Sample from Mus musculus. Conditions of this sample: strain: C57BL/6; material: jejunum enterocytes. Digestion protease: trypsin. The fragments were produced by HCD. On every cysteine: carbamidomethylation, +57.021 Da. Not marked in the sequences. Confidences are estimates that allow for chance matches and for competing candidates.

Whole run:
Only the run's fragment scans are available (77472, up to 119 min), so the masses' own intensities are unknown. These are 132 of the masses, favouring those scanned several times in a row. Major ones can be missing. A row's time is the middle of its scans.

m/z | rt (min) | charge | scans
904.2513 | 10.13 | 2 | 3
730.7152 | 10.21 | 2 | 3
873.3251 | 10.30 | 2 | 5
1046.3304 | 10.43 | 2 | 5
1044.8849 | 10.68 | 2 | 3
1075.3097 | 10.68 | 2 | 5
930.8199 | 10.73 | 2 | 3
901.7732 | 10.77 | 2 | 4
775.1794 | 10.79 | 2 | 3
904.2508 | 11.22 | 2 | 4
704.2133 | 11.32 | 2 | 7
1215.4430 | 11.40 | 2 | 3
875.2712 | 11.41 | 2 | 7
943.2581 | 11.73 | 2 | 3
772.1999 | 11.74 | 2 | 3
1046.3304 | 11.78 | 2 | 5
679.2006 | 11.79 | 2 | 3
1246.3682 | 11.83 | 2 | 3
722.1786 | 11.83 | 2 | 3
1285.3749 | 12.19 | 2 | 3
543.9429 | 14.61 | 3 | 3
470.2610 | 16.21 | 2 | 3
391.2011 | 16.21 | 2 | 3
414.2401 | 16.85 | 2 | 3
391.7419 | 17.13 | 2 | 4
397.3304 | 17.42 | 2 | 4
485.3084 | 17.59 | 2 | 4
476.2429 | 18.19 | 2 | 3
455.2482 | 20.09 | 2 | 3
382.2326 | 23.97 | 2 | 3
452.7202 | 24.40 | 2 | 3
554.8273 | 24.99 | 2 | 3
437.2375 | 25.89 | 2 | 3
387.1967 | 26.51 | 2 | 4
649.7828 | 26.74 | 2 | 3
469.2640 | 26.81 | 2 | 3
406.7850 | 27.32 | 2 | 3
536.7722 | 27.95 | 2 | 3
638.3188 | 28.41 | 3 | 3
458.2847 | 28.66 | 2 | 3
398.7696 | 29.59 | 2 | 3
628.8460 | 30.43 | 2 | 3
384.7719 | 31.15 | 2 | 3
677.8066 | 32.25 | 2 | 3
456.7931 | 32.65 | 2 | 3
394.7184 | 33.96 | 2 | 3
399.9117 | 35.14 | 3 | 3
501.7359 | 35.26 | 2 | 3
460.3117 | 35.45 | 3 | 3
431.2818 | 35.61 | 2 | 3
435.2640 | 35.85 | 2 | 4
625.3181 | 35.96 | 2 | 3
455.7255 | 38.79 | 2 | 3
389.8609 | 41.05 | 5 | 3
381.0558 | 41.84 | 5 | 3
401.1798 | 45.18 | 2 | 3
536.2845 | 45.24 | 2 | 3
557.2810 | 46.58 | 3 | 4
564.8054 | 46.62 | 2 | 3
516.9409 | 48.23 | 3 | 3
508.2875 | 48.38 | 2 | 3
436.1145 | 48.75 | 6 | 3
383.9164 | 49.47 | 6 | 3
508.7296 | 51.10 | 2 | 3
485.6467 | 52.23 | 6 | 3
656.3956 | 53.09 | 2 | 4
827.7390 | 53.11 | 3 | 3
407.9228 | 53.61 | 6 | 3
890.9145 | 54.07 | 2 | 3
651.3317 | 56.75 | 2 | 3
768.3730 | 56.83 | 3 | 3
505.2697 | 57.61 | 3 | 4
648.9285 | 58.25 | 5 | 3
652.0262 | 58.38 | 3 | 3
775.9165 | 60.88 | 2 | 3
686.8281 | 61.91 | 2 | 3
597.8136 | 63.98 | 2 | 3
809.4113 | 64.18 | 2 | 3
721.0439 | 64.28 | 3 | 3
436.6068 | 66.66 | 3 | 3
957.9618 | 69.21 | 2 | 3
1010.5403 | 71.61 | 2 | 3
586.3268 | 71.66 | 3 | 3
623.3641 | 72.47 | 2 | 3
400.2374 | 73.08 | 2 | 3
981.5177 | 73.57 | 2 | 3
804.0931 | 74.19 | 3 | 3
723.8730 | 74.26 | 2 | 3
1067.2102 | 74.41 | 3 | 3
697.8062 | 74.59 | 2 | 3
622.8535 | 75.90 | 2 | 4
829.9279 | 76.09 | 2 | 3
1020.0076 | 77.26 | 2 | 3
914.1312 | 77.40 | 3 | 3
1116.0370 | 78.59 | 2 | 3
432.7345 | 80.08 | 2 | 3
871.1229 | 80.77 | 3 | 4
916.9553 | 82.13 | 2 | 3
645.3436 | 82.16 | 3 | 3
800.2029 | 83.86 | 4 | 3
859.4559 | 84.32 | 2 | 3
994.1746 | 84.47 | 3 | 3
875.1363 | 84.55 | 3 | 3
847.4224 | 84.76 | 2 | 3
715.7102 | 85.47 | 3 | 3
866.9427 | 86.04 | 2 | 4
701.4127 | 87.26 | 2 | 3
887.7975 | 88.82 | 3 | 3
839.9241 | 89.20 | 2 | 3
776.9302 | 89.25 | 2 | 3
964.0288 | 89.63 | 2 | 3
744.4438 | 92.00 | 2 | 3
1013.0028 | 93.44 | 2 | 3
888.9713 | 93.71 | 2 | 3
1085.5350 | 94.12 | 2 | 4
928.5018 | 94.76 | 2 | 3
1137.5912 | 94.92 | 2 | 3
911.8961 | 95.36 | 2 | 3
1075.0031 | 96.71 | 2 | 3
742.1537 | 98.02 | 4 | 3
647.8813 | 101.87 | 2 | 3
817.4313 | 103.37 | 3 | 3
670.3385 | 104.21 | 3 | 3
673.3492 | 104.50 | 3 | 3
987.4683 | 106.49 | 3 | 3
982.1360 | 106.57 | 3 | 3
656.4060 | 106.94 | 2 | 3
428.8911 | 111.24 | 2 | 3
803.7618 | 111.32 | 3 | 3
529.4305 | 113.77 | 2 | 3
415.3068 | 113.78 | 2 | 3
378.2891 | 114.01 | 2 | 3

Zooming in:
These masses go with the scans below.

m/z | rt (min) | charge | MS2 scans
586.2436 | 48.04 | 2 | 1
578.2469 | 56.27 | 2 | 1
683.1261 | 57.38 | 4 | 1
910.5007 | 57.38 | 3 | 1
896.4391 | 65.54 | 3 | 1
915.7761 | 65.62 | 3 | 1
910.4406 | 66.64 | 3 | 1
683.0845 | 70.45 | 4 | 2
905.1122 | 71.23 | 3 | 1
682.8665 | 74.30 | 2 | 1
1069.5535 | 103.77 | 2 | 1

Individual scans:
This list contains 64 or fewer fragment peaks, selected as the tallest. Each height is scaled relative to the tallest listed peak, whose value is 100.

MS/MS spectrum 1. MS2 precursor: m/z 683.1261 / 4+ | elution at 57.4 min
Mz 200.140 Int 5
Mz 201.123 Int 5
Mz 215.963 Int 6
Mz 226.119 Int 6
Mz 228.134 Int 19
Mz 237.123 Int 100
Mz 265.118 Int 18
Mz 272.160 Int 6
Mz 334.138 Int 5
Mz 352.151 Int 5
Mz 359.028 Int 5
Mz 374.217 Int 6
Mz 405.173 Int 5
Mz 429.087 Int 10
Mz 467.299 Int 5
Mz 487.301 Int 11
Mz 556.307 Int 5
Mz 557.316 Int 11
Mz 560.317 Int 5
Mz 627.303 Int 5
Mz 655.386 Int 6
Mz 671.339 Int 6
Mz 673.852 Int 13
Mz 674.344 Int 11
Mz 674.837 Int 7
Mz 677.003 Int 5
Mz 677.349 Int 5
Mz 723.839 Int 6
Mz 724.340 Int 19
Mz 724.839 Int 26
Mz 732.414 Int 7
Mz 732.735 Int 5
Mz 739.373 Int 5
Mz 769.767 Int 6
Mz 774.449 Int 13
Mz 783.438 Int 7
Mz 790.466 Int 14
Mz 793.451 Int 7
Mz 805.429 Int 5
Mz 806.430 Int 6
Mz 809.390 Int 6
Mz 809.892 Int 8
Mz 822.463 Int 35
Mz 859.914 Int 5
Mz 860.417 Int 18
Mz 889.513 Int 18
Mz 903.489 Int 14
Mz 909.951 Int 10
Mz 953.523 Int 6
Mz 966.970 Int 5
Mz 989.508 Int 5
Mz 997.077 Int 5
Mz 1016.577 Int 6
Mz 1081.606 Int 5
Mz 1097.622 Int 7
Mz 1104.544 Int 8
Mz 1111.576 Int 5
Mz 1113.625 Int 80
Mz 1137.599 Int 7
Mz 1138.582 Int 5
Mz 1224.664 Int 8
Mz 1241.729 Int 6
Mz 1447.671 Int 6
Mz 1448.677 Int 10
Sequences that fit:
1) TYSALNSSKPTPQLKPIESSILAQR	almost certain
Annotation: 374.217: y3, 487.301: y4, 774.449: y7, 903.489: y8, 1016.577: y9, 1113.625: y10, 557.316: y10++, 1241.729: y11, 790.466: y14++, 889.513: y16++, 997.077: y18++, 1097.622: y20++, 769.767: y21+++, 793.451: y22+++, 822.463: y23+++, 265.118: b2, 352.151: b3, 1224.664: y23-NH3++, 334.138: b3-H2O, 405.173: b4-H2O, 237.123: a2, 200.140: int. LN-CO, 201.123: int. SI, 226.119: int. PQ, 228.134: int. LN, 272.160: int. SAL, 467.299: int. PQLK

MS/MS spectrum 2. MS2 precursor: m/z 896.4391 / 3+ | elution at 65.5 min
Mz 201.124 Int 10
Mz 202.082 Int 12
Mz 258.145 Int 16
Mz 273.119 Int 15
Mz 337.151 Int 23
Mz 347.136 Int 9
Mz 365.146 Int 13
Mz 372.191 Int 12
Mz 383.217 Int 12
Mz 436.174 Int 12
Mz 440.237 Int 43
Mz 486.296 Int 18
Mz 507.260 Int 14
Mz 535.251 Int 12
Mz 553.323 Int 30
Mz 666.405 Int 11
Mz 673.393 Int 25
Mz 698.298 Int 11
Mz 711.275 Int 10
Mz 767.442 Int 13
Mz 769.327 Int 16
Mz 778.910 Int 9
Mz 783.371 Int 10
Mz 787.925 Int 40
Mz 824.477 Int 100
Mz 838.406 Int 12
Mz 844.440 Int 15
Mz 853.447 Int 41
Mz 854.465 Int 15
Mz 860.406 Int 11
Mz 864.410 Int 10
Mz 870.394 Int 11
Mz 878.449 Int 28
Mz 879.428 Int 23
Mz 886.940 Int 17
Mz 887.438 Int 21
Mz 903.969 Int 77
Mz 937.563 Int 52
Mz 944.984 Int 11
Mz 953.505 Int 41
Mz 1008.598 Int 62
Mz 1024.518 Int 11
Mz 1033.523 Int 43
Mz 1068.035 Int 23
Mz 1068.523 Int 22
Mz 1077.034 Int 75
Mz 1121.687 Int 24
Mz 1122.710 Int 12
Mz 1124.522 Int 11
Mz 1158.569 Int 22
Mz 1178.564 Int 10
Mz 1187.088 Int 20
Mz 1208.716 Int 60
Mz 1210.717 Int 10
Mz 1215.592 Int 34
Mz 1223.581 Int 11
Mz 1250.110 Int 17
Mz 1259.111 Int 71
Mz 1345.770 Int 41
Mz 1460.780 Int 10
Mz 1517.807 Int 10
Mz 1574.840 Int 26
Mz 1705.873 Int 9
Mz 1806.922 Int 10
Sequences that fit:
1) AVSGGYSCVTMGGDHSLAIGTIIGHAR	almost certain
Annotation: 383.217: y3, 440.237: y4, 553.323: y5, 666.405: y6, 767.442: y7, 824.477: y8, 937.563: y9, 1008.598: y10, 1121.687: y11, 1208.716: y12, 1345.770: y13, 673.393: y13++, 1460.780: y14, 1517.807: y15, 1574.840: y16, 787.925: y16++, 1705.873: y17, 853.447: y17++, 1806.922: y18, 903.969: y18++, 953.505: y19++, 1033.523: y20++, 1077.034: y21++, 1158.569: y22++, 1187.088: y23++, 1215.592: y24++, 1259.111: y25++, 258.145: b3, 372.191: b5, 535.251: b6, 778.910: y16-H2O++, 844.440: y17-H2O++, 944.984: y19-NH3++, 1024.518: y20-H2O++, 1068.035: y21-H2O++, 1068.523: y21-NH3++, 1178.564: y23-NH3++, 1250.110: y25-H2O++, 507.260: a6, 201.124: int. VT, 202.082: int. SGG, 365.146: int. SGGY

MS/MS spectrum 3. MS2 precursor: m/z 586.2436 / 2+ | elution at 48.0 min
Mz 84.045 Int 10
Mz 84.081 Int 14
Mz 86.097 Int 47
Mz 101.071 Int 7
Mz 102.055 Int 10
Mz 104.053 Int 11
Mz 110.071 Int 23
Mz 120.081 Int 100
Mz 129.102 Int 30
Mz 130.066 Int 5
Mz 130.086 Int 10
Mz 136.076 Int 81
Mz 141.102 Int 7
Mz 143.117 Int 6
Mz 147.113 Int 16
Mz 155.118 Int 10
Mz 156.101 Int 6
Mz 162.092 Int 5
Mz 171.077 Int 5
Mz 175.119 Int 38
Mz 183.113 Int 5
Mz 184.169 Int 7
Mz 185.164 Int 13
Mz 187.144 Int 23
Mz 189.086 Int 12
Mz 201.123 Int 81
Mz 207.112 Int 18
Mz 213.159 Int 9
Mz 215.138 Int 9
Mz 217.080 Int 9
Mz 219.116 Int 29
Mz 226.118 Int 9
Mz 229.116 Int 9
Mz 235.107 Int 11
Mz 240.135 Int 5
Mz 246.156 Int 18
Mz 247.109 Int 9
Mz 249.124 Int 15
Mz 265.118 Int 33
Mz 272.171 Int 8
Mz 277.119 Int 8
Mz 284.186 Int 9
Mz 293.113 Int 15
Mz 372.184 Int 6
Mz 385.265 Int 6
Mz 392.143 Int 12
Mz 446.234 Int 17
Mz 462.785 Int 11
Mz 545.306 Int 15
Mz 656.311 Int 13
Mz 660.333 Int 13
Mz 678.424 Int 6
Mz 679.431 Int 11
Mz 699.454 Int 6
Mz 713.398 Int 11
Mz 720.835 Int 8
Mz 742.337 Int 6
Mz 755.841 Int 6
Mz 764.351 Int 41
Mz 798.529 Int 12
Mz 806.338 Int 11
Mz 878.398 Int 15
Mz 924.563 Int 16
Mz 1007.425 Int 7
Sequences that fit:
1) FSMGYYM[Oxidation]EK	highly likely
Annotation: 147.113: y1, 806.338: y6, 235.107: b2, 129.102: y1-H2O, 130.086: y1-NH3, 742.337: y6-CH4SO, 207.112: a2, 84.045: immonium E-H2O, 84.081: immonium K-NH3, 102.055: immonium E, 104.053: immonium M, 120.081: immonium F, 136.076: immonium Y

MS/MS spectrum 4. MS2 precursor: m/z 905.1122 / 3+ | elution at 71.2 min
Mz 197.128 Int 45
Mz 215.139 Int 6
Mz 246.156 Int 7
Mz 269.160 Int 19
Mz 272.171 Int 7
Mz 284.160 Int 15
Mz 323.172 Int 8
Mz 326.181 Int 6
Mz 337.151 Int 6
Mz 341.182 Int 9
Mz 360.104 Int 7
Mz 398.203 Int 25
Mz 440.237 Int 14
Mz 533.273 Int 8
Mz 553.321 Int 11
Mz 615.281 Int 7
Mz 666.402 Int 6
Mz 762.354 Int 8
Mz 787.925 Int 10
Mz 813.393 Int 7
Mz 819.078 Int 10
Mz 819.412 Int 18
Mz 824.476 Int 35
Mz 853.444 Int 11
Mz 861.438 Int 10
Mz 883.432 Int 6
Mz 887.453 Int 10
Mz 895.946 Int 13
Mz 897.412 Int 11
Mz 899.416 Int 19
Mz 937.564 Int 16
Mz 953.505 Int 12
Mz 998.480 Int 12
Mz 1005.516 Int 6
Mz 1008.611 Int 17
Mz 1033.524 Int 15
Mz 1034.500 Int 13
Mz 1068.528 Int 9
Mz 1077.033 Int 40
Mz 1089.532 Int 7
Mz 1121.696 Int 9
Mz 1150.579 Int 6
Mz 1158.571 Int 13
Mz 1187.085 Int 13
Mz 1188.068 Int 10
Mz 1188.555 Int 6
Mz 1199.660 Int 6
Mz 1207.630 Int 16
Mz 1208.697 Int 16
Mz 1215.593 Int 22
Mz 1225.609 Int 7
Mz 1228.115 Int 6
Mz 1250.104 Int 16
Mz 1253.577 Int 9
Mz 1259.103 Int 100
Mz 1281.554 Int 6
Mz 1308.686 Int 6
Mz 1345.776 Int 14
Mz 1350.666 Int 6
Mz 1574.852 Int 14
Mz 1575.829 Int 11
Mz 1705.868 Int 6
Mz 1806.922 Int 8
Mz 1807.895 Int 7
Relative to scan 2, the neutral mass is about 26.02 Da heavier. Recurring here: that scan's y18, y19++, y20++, y21++, y22++, y23++, y24++ and y25++. Shifted by that mass: scan 2's b3 to 284.160, b5 to 398.203.
Sequences that fit:
1) [Delta:H(2)C(2)]-AVSGGYSCVTMGGDHSLAIGTIIGHAR	highly likely
Annotation: 246.156: y2, 440.237: y4, 553.321: y5, 666.402: y6, 824.476: y8, 937.564: y9, 1008.611: y10, 1121.696: y11, 1208.697: y12, 1345.776: y13, 1574.852: y16, 787.925: y16++, 1705.868: y17, 853.444: y17++, 1806.922: y18, 953.505: y19++, 1033.524: y20++, 1077.033: y21++, 1158.571: y22++, 1187.085: y23++, 1215.593: y24++, 1259.103: y25++, 197.128: b2, 284.160: b3, 341.182: b4, 398.203: b5, 1068.528: y21-NH3++, 1250.104: y25-H2O++, 323.172: b4-H2O, 215.139: int. TI

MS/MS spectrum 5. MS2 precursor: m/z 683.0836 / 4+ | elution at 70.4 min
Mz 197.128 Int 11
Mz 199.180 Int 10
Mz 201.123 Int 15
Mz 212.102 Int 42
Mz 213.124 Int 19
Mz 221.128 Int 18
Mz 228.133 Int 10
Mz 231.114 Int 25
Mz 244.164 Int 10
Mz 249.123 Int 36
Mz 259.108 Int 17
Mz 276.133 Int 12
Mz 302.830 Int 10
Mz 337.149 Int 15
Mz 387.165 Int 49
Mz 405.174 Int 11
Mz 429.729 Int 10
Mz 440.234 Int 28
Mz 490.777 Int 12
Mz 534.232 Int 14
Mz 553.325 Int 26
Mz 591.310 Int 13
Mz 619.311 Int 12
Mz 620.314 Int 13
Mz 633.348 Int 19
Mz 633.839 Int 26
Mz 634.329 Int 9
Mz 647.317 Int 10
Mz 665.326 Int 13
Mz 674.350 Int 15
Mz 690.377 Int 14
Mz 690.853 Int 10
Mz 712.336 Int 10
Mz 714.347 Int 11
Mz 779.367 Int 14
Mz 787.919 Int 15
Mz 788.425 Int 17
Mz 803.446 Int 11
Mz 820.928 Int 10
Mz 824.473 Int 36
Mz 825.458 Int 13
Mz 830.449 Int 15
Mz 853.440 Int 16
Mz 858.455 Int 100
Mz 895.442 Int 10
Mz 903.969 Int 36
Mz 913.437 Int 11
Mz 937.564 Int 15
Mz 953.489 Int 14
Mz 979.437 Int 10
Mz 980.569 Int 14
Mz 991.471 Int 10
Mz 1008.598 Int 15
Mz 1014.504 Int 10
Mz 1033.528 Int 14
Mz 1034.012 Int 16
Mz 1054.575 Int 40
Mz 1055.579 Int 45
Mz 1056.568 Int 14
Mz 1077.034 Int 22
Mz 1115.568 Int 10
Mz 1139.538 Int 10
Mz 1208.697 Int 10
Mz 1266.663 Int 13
Against scan 2, this peptide measures about 42.01 Da heavier. Shared peaks include that scan's y10, y12, y16++, y17++, y18++, y19++, y20++ and y21++.
Sequences that fit:
1) [Acetyl]-AVSGGYSCVTMGGDHSLAIGTIIGHAR	more likely than not
Annotation: 440.234: y4, 553.325: y5, 824.473: y8, 937.564: y9, 1008.598: y10, 1208.697: y12, 787.919: y16++, 853.440: y17++, 903.969: y18++, 953.489: y19++, 1033.528: y20++, 1077.034: y21++, 213.124: b2, 895.442: y18-NH3++, 788.425: y16++ isotope

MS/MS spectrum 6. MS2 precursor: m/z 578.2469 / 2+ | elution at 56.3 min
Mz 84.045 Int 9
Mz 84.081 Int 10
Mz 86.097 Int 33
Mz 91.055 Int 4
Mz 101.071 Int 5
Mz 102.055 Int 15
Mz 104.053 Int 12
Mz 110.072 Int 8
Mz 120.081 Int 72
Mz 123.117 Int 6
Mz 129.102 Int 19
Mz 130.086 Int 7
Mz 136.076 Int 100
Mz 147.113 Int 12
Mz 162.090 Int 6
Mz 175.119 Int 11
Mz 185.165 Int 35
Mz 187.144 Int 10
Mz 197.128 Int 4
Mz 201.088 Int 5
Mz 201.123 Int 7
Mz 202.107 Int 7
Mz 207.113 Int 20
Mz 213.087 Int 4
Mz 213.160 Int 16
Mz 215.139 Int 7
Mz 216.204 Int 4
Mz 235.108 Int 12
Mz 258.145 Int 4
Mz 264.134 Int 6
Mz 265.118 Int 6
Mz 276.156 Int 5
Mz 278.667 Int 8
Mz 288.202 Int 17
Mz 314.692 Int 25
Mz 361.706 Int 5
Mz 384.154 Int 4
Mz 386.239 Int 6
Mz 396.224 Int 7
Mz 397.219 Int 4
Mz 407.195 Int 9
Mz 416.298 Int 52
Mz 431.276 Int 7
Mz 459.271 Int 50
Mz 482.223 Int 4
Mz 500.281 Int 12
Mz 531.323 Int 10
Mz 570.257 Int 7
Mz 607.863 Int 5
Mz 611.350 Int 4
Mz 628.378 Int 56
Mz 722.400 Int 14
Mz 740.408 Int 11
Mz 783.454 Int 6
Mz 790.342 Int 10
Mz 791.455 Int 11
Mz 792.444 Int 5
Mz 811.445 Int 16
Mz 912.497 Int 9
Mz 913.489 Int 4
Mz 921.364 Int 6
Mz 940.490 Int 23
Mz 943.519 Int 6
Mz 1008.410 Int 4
Against scan 3, the neutral mass is about 15.99 Da lighter. Shared peaks include that scan's b2 and y1. Shifted by that mass: that scan's y6 to 790.342.
Sequences that fit:
1) FSMGYYMEK	almost certain
Annotation: 147.113: y1, 276.156: y2, 407.195: y3, 570.257: y4, 790.342: y6, 1008.410: y8, 235.108: b2, 129.102: y1-H2O, 130.086: y1-NH3, 258.145: y2-H2O, 207.113: a2, 384.154: int. GYY, 84.045: immonium E-H2O, 84.081: immonium K-NH3, 102.055: immonium E, 104.053: immonium M, 120.081: immonium F, 136.076: immonium Y

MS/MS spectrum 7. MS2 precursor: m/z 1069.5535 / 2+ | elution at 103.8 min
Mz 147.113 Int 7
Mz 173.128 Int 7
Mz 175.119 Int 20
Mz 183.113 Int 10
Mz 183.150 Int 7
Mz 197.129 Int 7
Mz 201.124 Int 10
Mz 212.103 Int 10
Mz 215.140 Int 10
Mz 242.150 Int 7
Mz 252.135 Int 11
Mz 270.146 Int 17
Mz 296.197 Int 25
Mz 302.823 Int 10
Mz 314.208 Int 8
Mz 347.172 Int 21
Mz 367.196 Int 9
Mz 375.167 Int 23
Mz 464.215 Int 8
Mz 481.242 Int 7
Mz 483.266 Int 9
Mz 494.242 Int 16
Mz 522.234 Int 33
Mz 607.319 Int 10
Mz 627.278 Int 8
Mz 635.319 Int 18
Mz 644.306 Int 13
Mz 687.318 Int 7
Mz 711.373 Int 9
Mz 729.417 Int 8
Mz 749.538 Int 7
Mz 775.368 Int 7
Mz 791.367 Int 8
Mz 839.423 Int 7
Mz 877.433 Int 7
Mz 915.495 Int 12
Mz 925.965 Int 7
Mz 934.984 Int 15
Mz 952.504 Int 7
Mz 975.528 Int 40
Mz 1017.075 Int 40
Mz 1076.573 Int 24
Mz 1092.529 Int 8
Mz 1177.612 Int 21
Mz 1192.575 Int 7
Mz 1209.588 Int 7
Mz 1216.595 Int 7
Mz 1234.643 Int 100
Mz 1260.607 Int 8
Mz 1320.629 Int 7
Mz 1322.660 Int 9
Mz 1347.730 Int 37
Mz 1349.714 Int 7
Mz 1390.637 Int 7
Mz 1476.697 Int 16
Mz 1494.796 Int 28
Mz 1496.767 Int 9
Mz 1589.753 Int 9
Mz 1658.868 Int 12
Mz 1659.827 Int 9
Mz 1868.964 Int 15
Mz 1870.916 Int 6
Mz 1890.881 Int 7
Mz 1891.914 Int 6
Sequences that fit:
1) [Acetyl]-LNPGGYFIGTTPNSFELIR	more likely than not
Annotation: 175.119: y1, 975.528: y8, 1076.573: y9, 1177.612: y10, 1234.643: y11, 1347.730: y12, 1494.796: y13, 1868.964: y17, 934.984: y17++, 270.146: b2, 367.196: b3, 481.242: b5, 644.306: b6, 791.367: b7, 925.965: y17-H2O++, 252.135: b2-H2O, 464.215: b5-NH3, 627.278: b6-NH3, 242.150: a2, 212.103: int. NP, 375.167: int. PGGY, 522.234: int. PGGYF, 635.319: int. PGGYFI

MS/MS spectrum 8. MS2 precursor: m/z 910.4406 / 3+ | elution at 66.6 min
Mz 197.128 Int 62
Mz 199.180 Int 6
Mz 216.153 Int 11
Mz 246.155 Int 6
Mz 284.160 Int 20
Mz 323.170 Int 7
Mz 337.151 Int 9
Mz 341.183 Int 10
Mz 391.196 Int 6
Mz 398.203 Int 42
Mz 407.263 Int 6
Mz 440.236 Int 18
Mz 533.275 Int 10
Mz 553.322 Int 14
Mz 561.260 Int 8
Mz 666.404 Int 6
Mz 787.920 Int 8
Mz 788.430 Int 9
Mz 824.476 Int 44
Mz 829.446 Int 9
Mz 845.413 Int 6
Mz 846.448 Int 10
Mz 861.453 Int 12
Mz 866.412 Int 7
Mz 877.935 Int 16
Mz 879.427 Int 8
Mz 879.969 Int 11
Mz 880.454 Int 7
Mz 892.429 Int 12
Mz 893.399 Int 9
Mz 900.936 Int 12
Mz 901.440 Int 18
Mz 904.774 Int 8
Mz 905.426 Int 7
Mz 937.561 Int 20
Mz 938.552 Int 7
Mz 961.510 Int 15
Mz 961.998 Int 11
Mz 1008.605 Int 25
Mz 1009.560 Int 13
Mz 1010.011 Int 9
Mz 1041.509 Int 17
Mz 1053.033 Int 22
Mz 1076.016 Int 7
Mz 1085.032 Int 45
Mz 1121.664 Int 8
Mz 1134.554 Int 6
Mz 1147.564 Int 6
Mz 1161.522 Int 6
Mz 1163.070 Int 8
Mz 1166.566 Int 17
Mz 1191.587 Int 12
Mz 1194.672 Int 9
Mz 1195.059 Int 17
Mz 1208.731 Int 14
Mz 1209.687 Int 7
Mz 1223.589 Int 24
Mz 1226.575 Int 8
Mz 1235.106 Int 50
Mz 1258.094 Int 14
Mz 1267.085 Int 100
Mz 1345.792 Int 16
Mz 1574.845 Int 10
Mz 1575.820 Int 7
Compared with scan 4, the neutral mass is about 15.99 Da heavier. The peaks in common include that scan's y5, y6, y8, y9, y10, y13, y16 and y16++. Shifted by that mass, divided by the ion's charge: scan 4's y17++ to 861.453, y19++ to 961.510, y20++ to 1041.509, y21++ to 1085.032, y22++ to 1166.566.
Sequences that fit:
1) [Delta:H(2)C(2)]-AVSGGYSCVTM[Oxidation]GGDHSLAIGTIIGHAR	highly likely
Annotation: 246.155: y2, 440.236: y4, 553.322: y5, 666.404: y6, 824.476: y8, 937.561: y9, 1008.605: y10, 1121.664: y11, 1208.731: y12, 1345.792: y13, 1574.845: y16, 787.920: y16++, 861.453: y17++, 961.510: y19++, 1041.509: y20++, 1085.032: y21++, 1166.566: y22++, 1195.059: y23++, 1223.589: y24++, 1267.085: y25++, 197.128: b2, 284.160: b3, 341.183: b4, 398.203: b5, 561.260: b6, 829.446: y17-CH4SO++, 1053.033: y21-CH4SO++, 1076.016: y21-H2O++, 1163.070: y23-CH4SO++, 1191.587: y24-CH4SO++, 1235.106: y25-CH4SO++, 1258.094: y25-H2O++, 323.170: b4-H2O, 533.275: a6, 904.774: parent-NH3+++

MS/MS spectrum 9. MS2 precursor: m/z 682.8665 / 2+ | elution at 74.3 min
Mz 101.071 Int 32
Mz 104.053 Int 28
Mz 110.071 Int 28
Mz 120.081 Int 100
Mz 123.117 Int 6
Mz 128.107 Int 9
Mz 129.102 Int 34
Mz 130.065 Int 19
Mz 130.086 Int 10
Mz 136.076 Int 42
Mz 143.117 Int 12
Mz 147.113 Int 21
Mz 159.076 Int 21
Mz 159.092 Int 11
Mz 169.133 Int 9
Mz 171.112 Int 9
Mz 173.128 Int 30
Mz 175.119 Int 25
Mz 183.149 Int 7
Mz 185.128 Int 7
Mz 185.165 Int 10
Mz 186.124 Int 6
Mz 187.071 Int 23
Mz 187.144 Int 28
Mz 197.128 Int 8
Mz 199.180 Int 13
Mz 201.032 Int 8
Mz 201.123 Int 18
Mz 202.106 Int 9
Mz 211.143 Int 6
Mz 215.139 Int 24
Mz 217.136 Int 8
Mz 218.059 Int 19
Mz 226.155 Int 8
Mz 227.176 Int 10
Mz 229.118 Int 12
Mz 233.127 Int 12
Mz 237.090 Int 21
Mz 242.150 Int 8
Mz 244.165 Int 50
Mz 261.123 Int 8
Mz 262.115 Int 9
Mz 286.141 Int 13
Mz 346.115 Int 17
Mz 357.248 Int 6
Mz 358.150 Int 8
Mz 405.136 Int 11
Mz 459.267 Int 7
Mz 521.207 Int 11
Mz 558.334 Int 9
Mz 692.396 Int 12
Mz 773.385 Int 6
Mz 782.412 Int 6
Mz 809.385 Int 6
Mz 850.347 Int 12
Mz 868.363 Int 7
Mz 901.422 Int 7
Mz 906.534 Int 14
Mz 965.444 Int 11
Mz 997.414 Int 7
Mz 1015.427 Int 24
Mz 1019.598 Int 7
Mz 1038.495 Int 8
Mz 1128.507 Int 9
Sequences that fit:
1) GCQLTLTFSIPK	almost certain
Annotation: 147.113: y1, 244.165: y2, 357.248: y3, 692.396: y6, 906.534: y8, 218.059: b2, 346.115: b3, 129.102: y1-H2O, 130.086: y1-NH3, 226.155: y2-H2O, 101.071: immonium Q, 120.081: immonium F
Another precursor seems to contribute: YHGYPYSFLMS (2+), giving 237.090: y2, 358.150: b3, 868.363: b7, 1015.427: b8, 1128.507: b9

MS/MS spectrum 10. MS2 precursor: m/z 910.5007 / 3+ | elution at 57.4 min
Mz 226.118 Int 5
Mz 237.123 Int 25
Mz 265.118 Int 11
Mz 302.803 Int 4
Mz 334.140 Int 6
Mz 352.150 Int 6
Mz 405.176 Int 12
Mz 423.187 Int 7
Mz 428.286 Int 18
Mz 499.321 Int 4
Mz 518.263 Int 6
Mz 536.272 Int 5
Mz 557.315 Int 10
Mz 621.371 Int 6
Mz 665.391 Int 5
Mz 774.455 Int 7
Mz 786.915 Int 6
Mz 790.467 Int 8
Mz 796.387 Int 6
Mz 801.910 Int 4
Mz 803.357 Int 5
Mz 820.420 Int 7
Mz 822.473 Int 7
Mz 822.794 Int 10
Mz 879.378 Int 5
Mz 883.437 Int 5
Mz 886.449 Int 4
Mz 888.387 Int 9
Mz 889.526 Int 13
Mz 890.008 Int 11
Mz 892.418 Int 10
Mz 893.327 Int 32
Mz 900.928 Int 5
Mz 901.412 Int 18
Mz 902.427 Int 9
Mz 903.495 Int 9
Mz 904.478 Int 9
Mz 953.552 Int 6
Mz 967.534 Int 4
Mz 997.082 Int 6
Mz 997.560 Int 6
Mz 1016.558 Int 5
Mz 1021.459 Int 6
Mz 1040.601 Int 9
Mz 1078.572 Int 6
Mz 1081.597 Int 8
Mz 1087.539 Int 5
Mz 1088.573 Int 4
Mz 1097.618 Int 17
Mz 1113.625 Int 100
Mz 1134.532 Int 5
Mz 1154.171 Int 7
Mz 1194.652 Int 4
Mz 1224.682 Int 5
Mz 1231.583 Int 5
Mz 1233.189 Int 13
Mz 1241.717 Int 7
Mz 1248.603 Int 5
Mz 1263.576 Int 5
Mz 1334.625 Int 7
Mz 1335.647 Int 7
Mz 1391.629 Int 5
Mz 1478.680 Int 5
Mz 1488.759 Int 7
The same neutral mass as scan 1, at another charge and at about the same time. Shared peaks include that scan's y9, y10, y10++, y11, y14++, y16++, y18++ and y20++.
Sequences that fit:
1) TYSALNSSKPTPQLKPIESSILAQR	almost certain
Annotation: 774.455: y7, 903.495: y8, 1016.558: y9, 1113.625: y10, 557.315: y10++, 1241.717: y11, 621.371: y11++, 790.467: y14++, 889.526: y16++, 953.552: y17++, 997.082: y18++, 1040.601: y19++, 1097.618: y20++, 1154.171: y21++, 1233.189: y23++, 265.118: b2, 352.150: b3, 423.187: b4, 536.272: b5, 1488.759: b14, 886.449: y8-NH3, 1224.682: y11-NH3, 334.140: b3-H2O, 405.176: b4-H2O, 518.263: b5-H2O, 237.123: a2, 904.478: parent-H2O+++, 226.118: int. PQ

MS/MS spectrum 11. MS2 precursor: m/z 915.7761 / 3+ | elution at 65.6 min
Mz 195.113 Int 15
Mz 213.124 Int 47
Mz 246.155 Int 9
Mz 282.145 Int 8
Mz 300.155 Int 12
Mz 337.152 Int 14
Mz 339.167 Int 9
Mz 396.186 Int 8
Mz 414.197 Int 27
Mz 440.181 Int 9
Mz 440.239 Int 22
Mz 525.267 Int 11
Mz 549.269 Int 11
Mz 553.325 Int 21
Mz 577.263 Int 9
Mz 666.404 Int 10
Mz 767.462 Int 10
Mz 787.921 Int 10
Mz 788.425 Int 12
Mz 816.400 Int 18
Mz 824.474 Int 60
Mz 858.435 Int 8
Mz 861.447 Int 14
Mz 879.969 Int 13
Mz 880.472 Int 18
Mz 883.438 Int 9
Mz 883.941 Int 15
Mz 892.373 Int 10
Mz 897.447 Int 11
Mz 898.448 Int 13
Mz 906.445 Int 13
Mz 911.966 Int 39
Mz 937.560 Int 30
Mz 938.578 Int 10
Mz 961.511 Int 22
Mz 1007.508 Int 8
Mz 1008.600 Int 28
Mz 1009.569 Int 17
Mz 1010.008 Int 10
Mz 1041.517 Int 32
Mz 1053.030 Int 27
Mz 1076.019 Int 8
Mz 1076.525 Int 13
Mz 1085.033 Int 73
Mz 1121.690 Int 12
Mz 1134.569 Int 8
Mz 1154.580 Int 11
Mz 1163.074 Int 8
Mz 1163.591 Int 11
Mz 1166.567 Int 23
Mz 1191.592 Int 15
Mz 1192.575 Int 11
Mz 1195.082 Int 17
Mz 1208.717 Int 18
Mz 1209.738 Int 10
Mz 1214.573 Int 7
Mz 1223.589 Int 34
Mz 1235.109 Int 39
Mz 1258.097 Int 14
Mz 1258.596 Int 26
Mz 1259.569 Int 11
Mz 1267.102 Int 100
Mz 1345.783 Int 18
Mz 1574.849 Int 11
Against scan 8, the neutral mass is about 16.01 Da heavier. Recurring here: scan 8's y17++, y19++, y20++, y21++, y22++, y23++, y24++ and y25++. Moved by the same mass: scan 8's b6 to 577.263.
Sequences that fit:
1) [Acetyl]-AVSGGYSCVTM[Oxidation]GGDHSLAIGTIIGHAR	highly likely
Annotation: 246.155: y2, 440.239: y4, 553.325: y5, 666.404: y6, 767.462: y7, 824.474: y8, 937.560: y9, 1008.600: y10, 1121.690: y11, 1208.717: y12, 1345.783: y13, 1574.849: y16, 787.921: y16++, 861.447: y17++, 911.966: y18++, 961.511: y19++, 1041.517: y20++, 1085.033: y21++, 1166.567: y22++, 1195.082: y23++, 1223.589: y24++, 1267.102: y25++, 213.124: b2, 300.155: b3, 414.197: b5, 577.263: b6, 879.969: y18-CH4SO++, 1053.030: y21-CH4SO++, 1076.019: y21-H2O++, 1076.525: y21-NH3++, 1134.569: y22-CH4SO++, 1163.074: y23-CH4SO++, 1191.592: y24-CH4SO++, 1214.573: y24-H2O++, 1235.109: y25-CH4SO++, 1258.097: y25-H2O++, 1258.596: y25-NH3++, 195.113: b2-H2O, 282.145: b3-H2O, 339.167: b4-H2O, 396.186: b5-H2O, 549.269: a6, 788.425: y16++ isotope, 880.472: y18-CH4SO++ isotope

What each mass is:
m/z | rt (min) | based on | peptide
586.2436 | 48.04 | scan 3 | FSMGYYM[Oxidation]EK
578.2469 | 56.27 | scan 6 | FSMGYYMEK
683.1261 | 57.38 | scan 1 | TYSALNSSKPTPQLKPIESSILAQR
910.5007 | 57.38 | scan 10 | TYSALNSSKPTPQLKPIESSILAQR
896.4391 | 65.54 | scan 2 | AVSGGYSCVTMGGDHSLAIGTIIGHAR
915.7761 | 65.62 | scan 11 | [Acetyl]-AVSGGYSCVTM[Oxidation]GGDHSLAIGTIIGHAR
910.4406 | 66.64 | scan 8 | [Delta:H(2)C(2)]-AVSGGYSCVTM[Oxidation]GGDHSLAIGTIIGHAR
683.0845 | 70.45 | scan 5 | [Acetyl]-AVSGGYSCVTMGGDHSLAIGTIIGHAR (uncertain)
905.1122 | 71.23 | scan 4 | [Delta:H(2)C(2)]-AVSGGYSCVTMGGDHSLAIGTIIGHAR
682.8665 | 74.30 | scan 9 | GCQLTLTFSIPK
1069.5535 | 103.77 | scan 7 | [Acetyl]-LNPGGYFIGTTPNSFELIR (uncertain)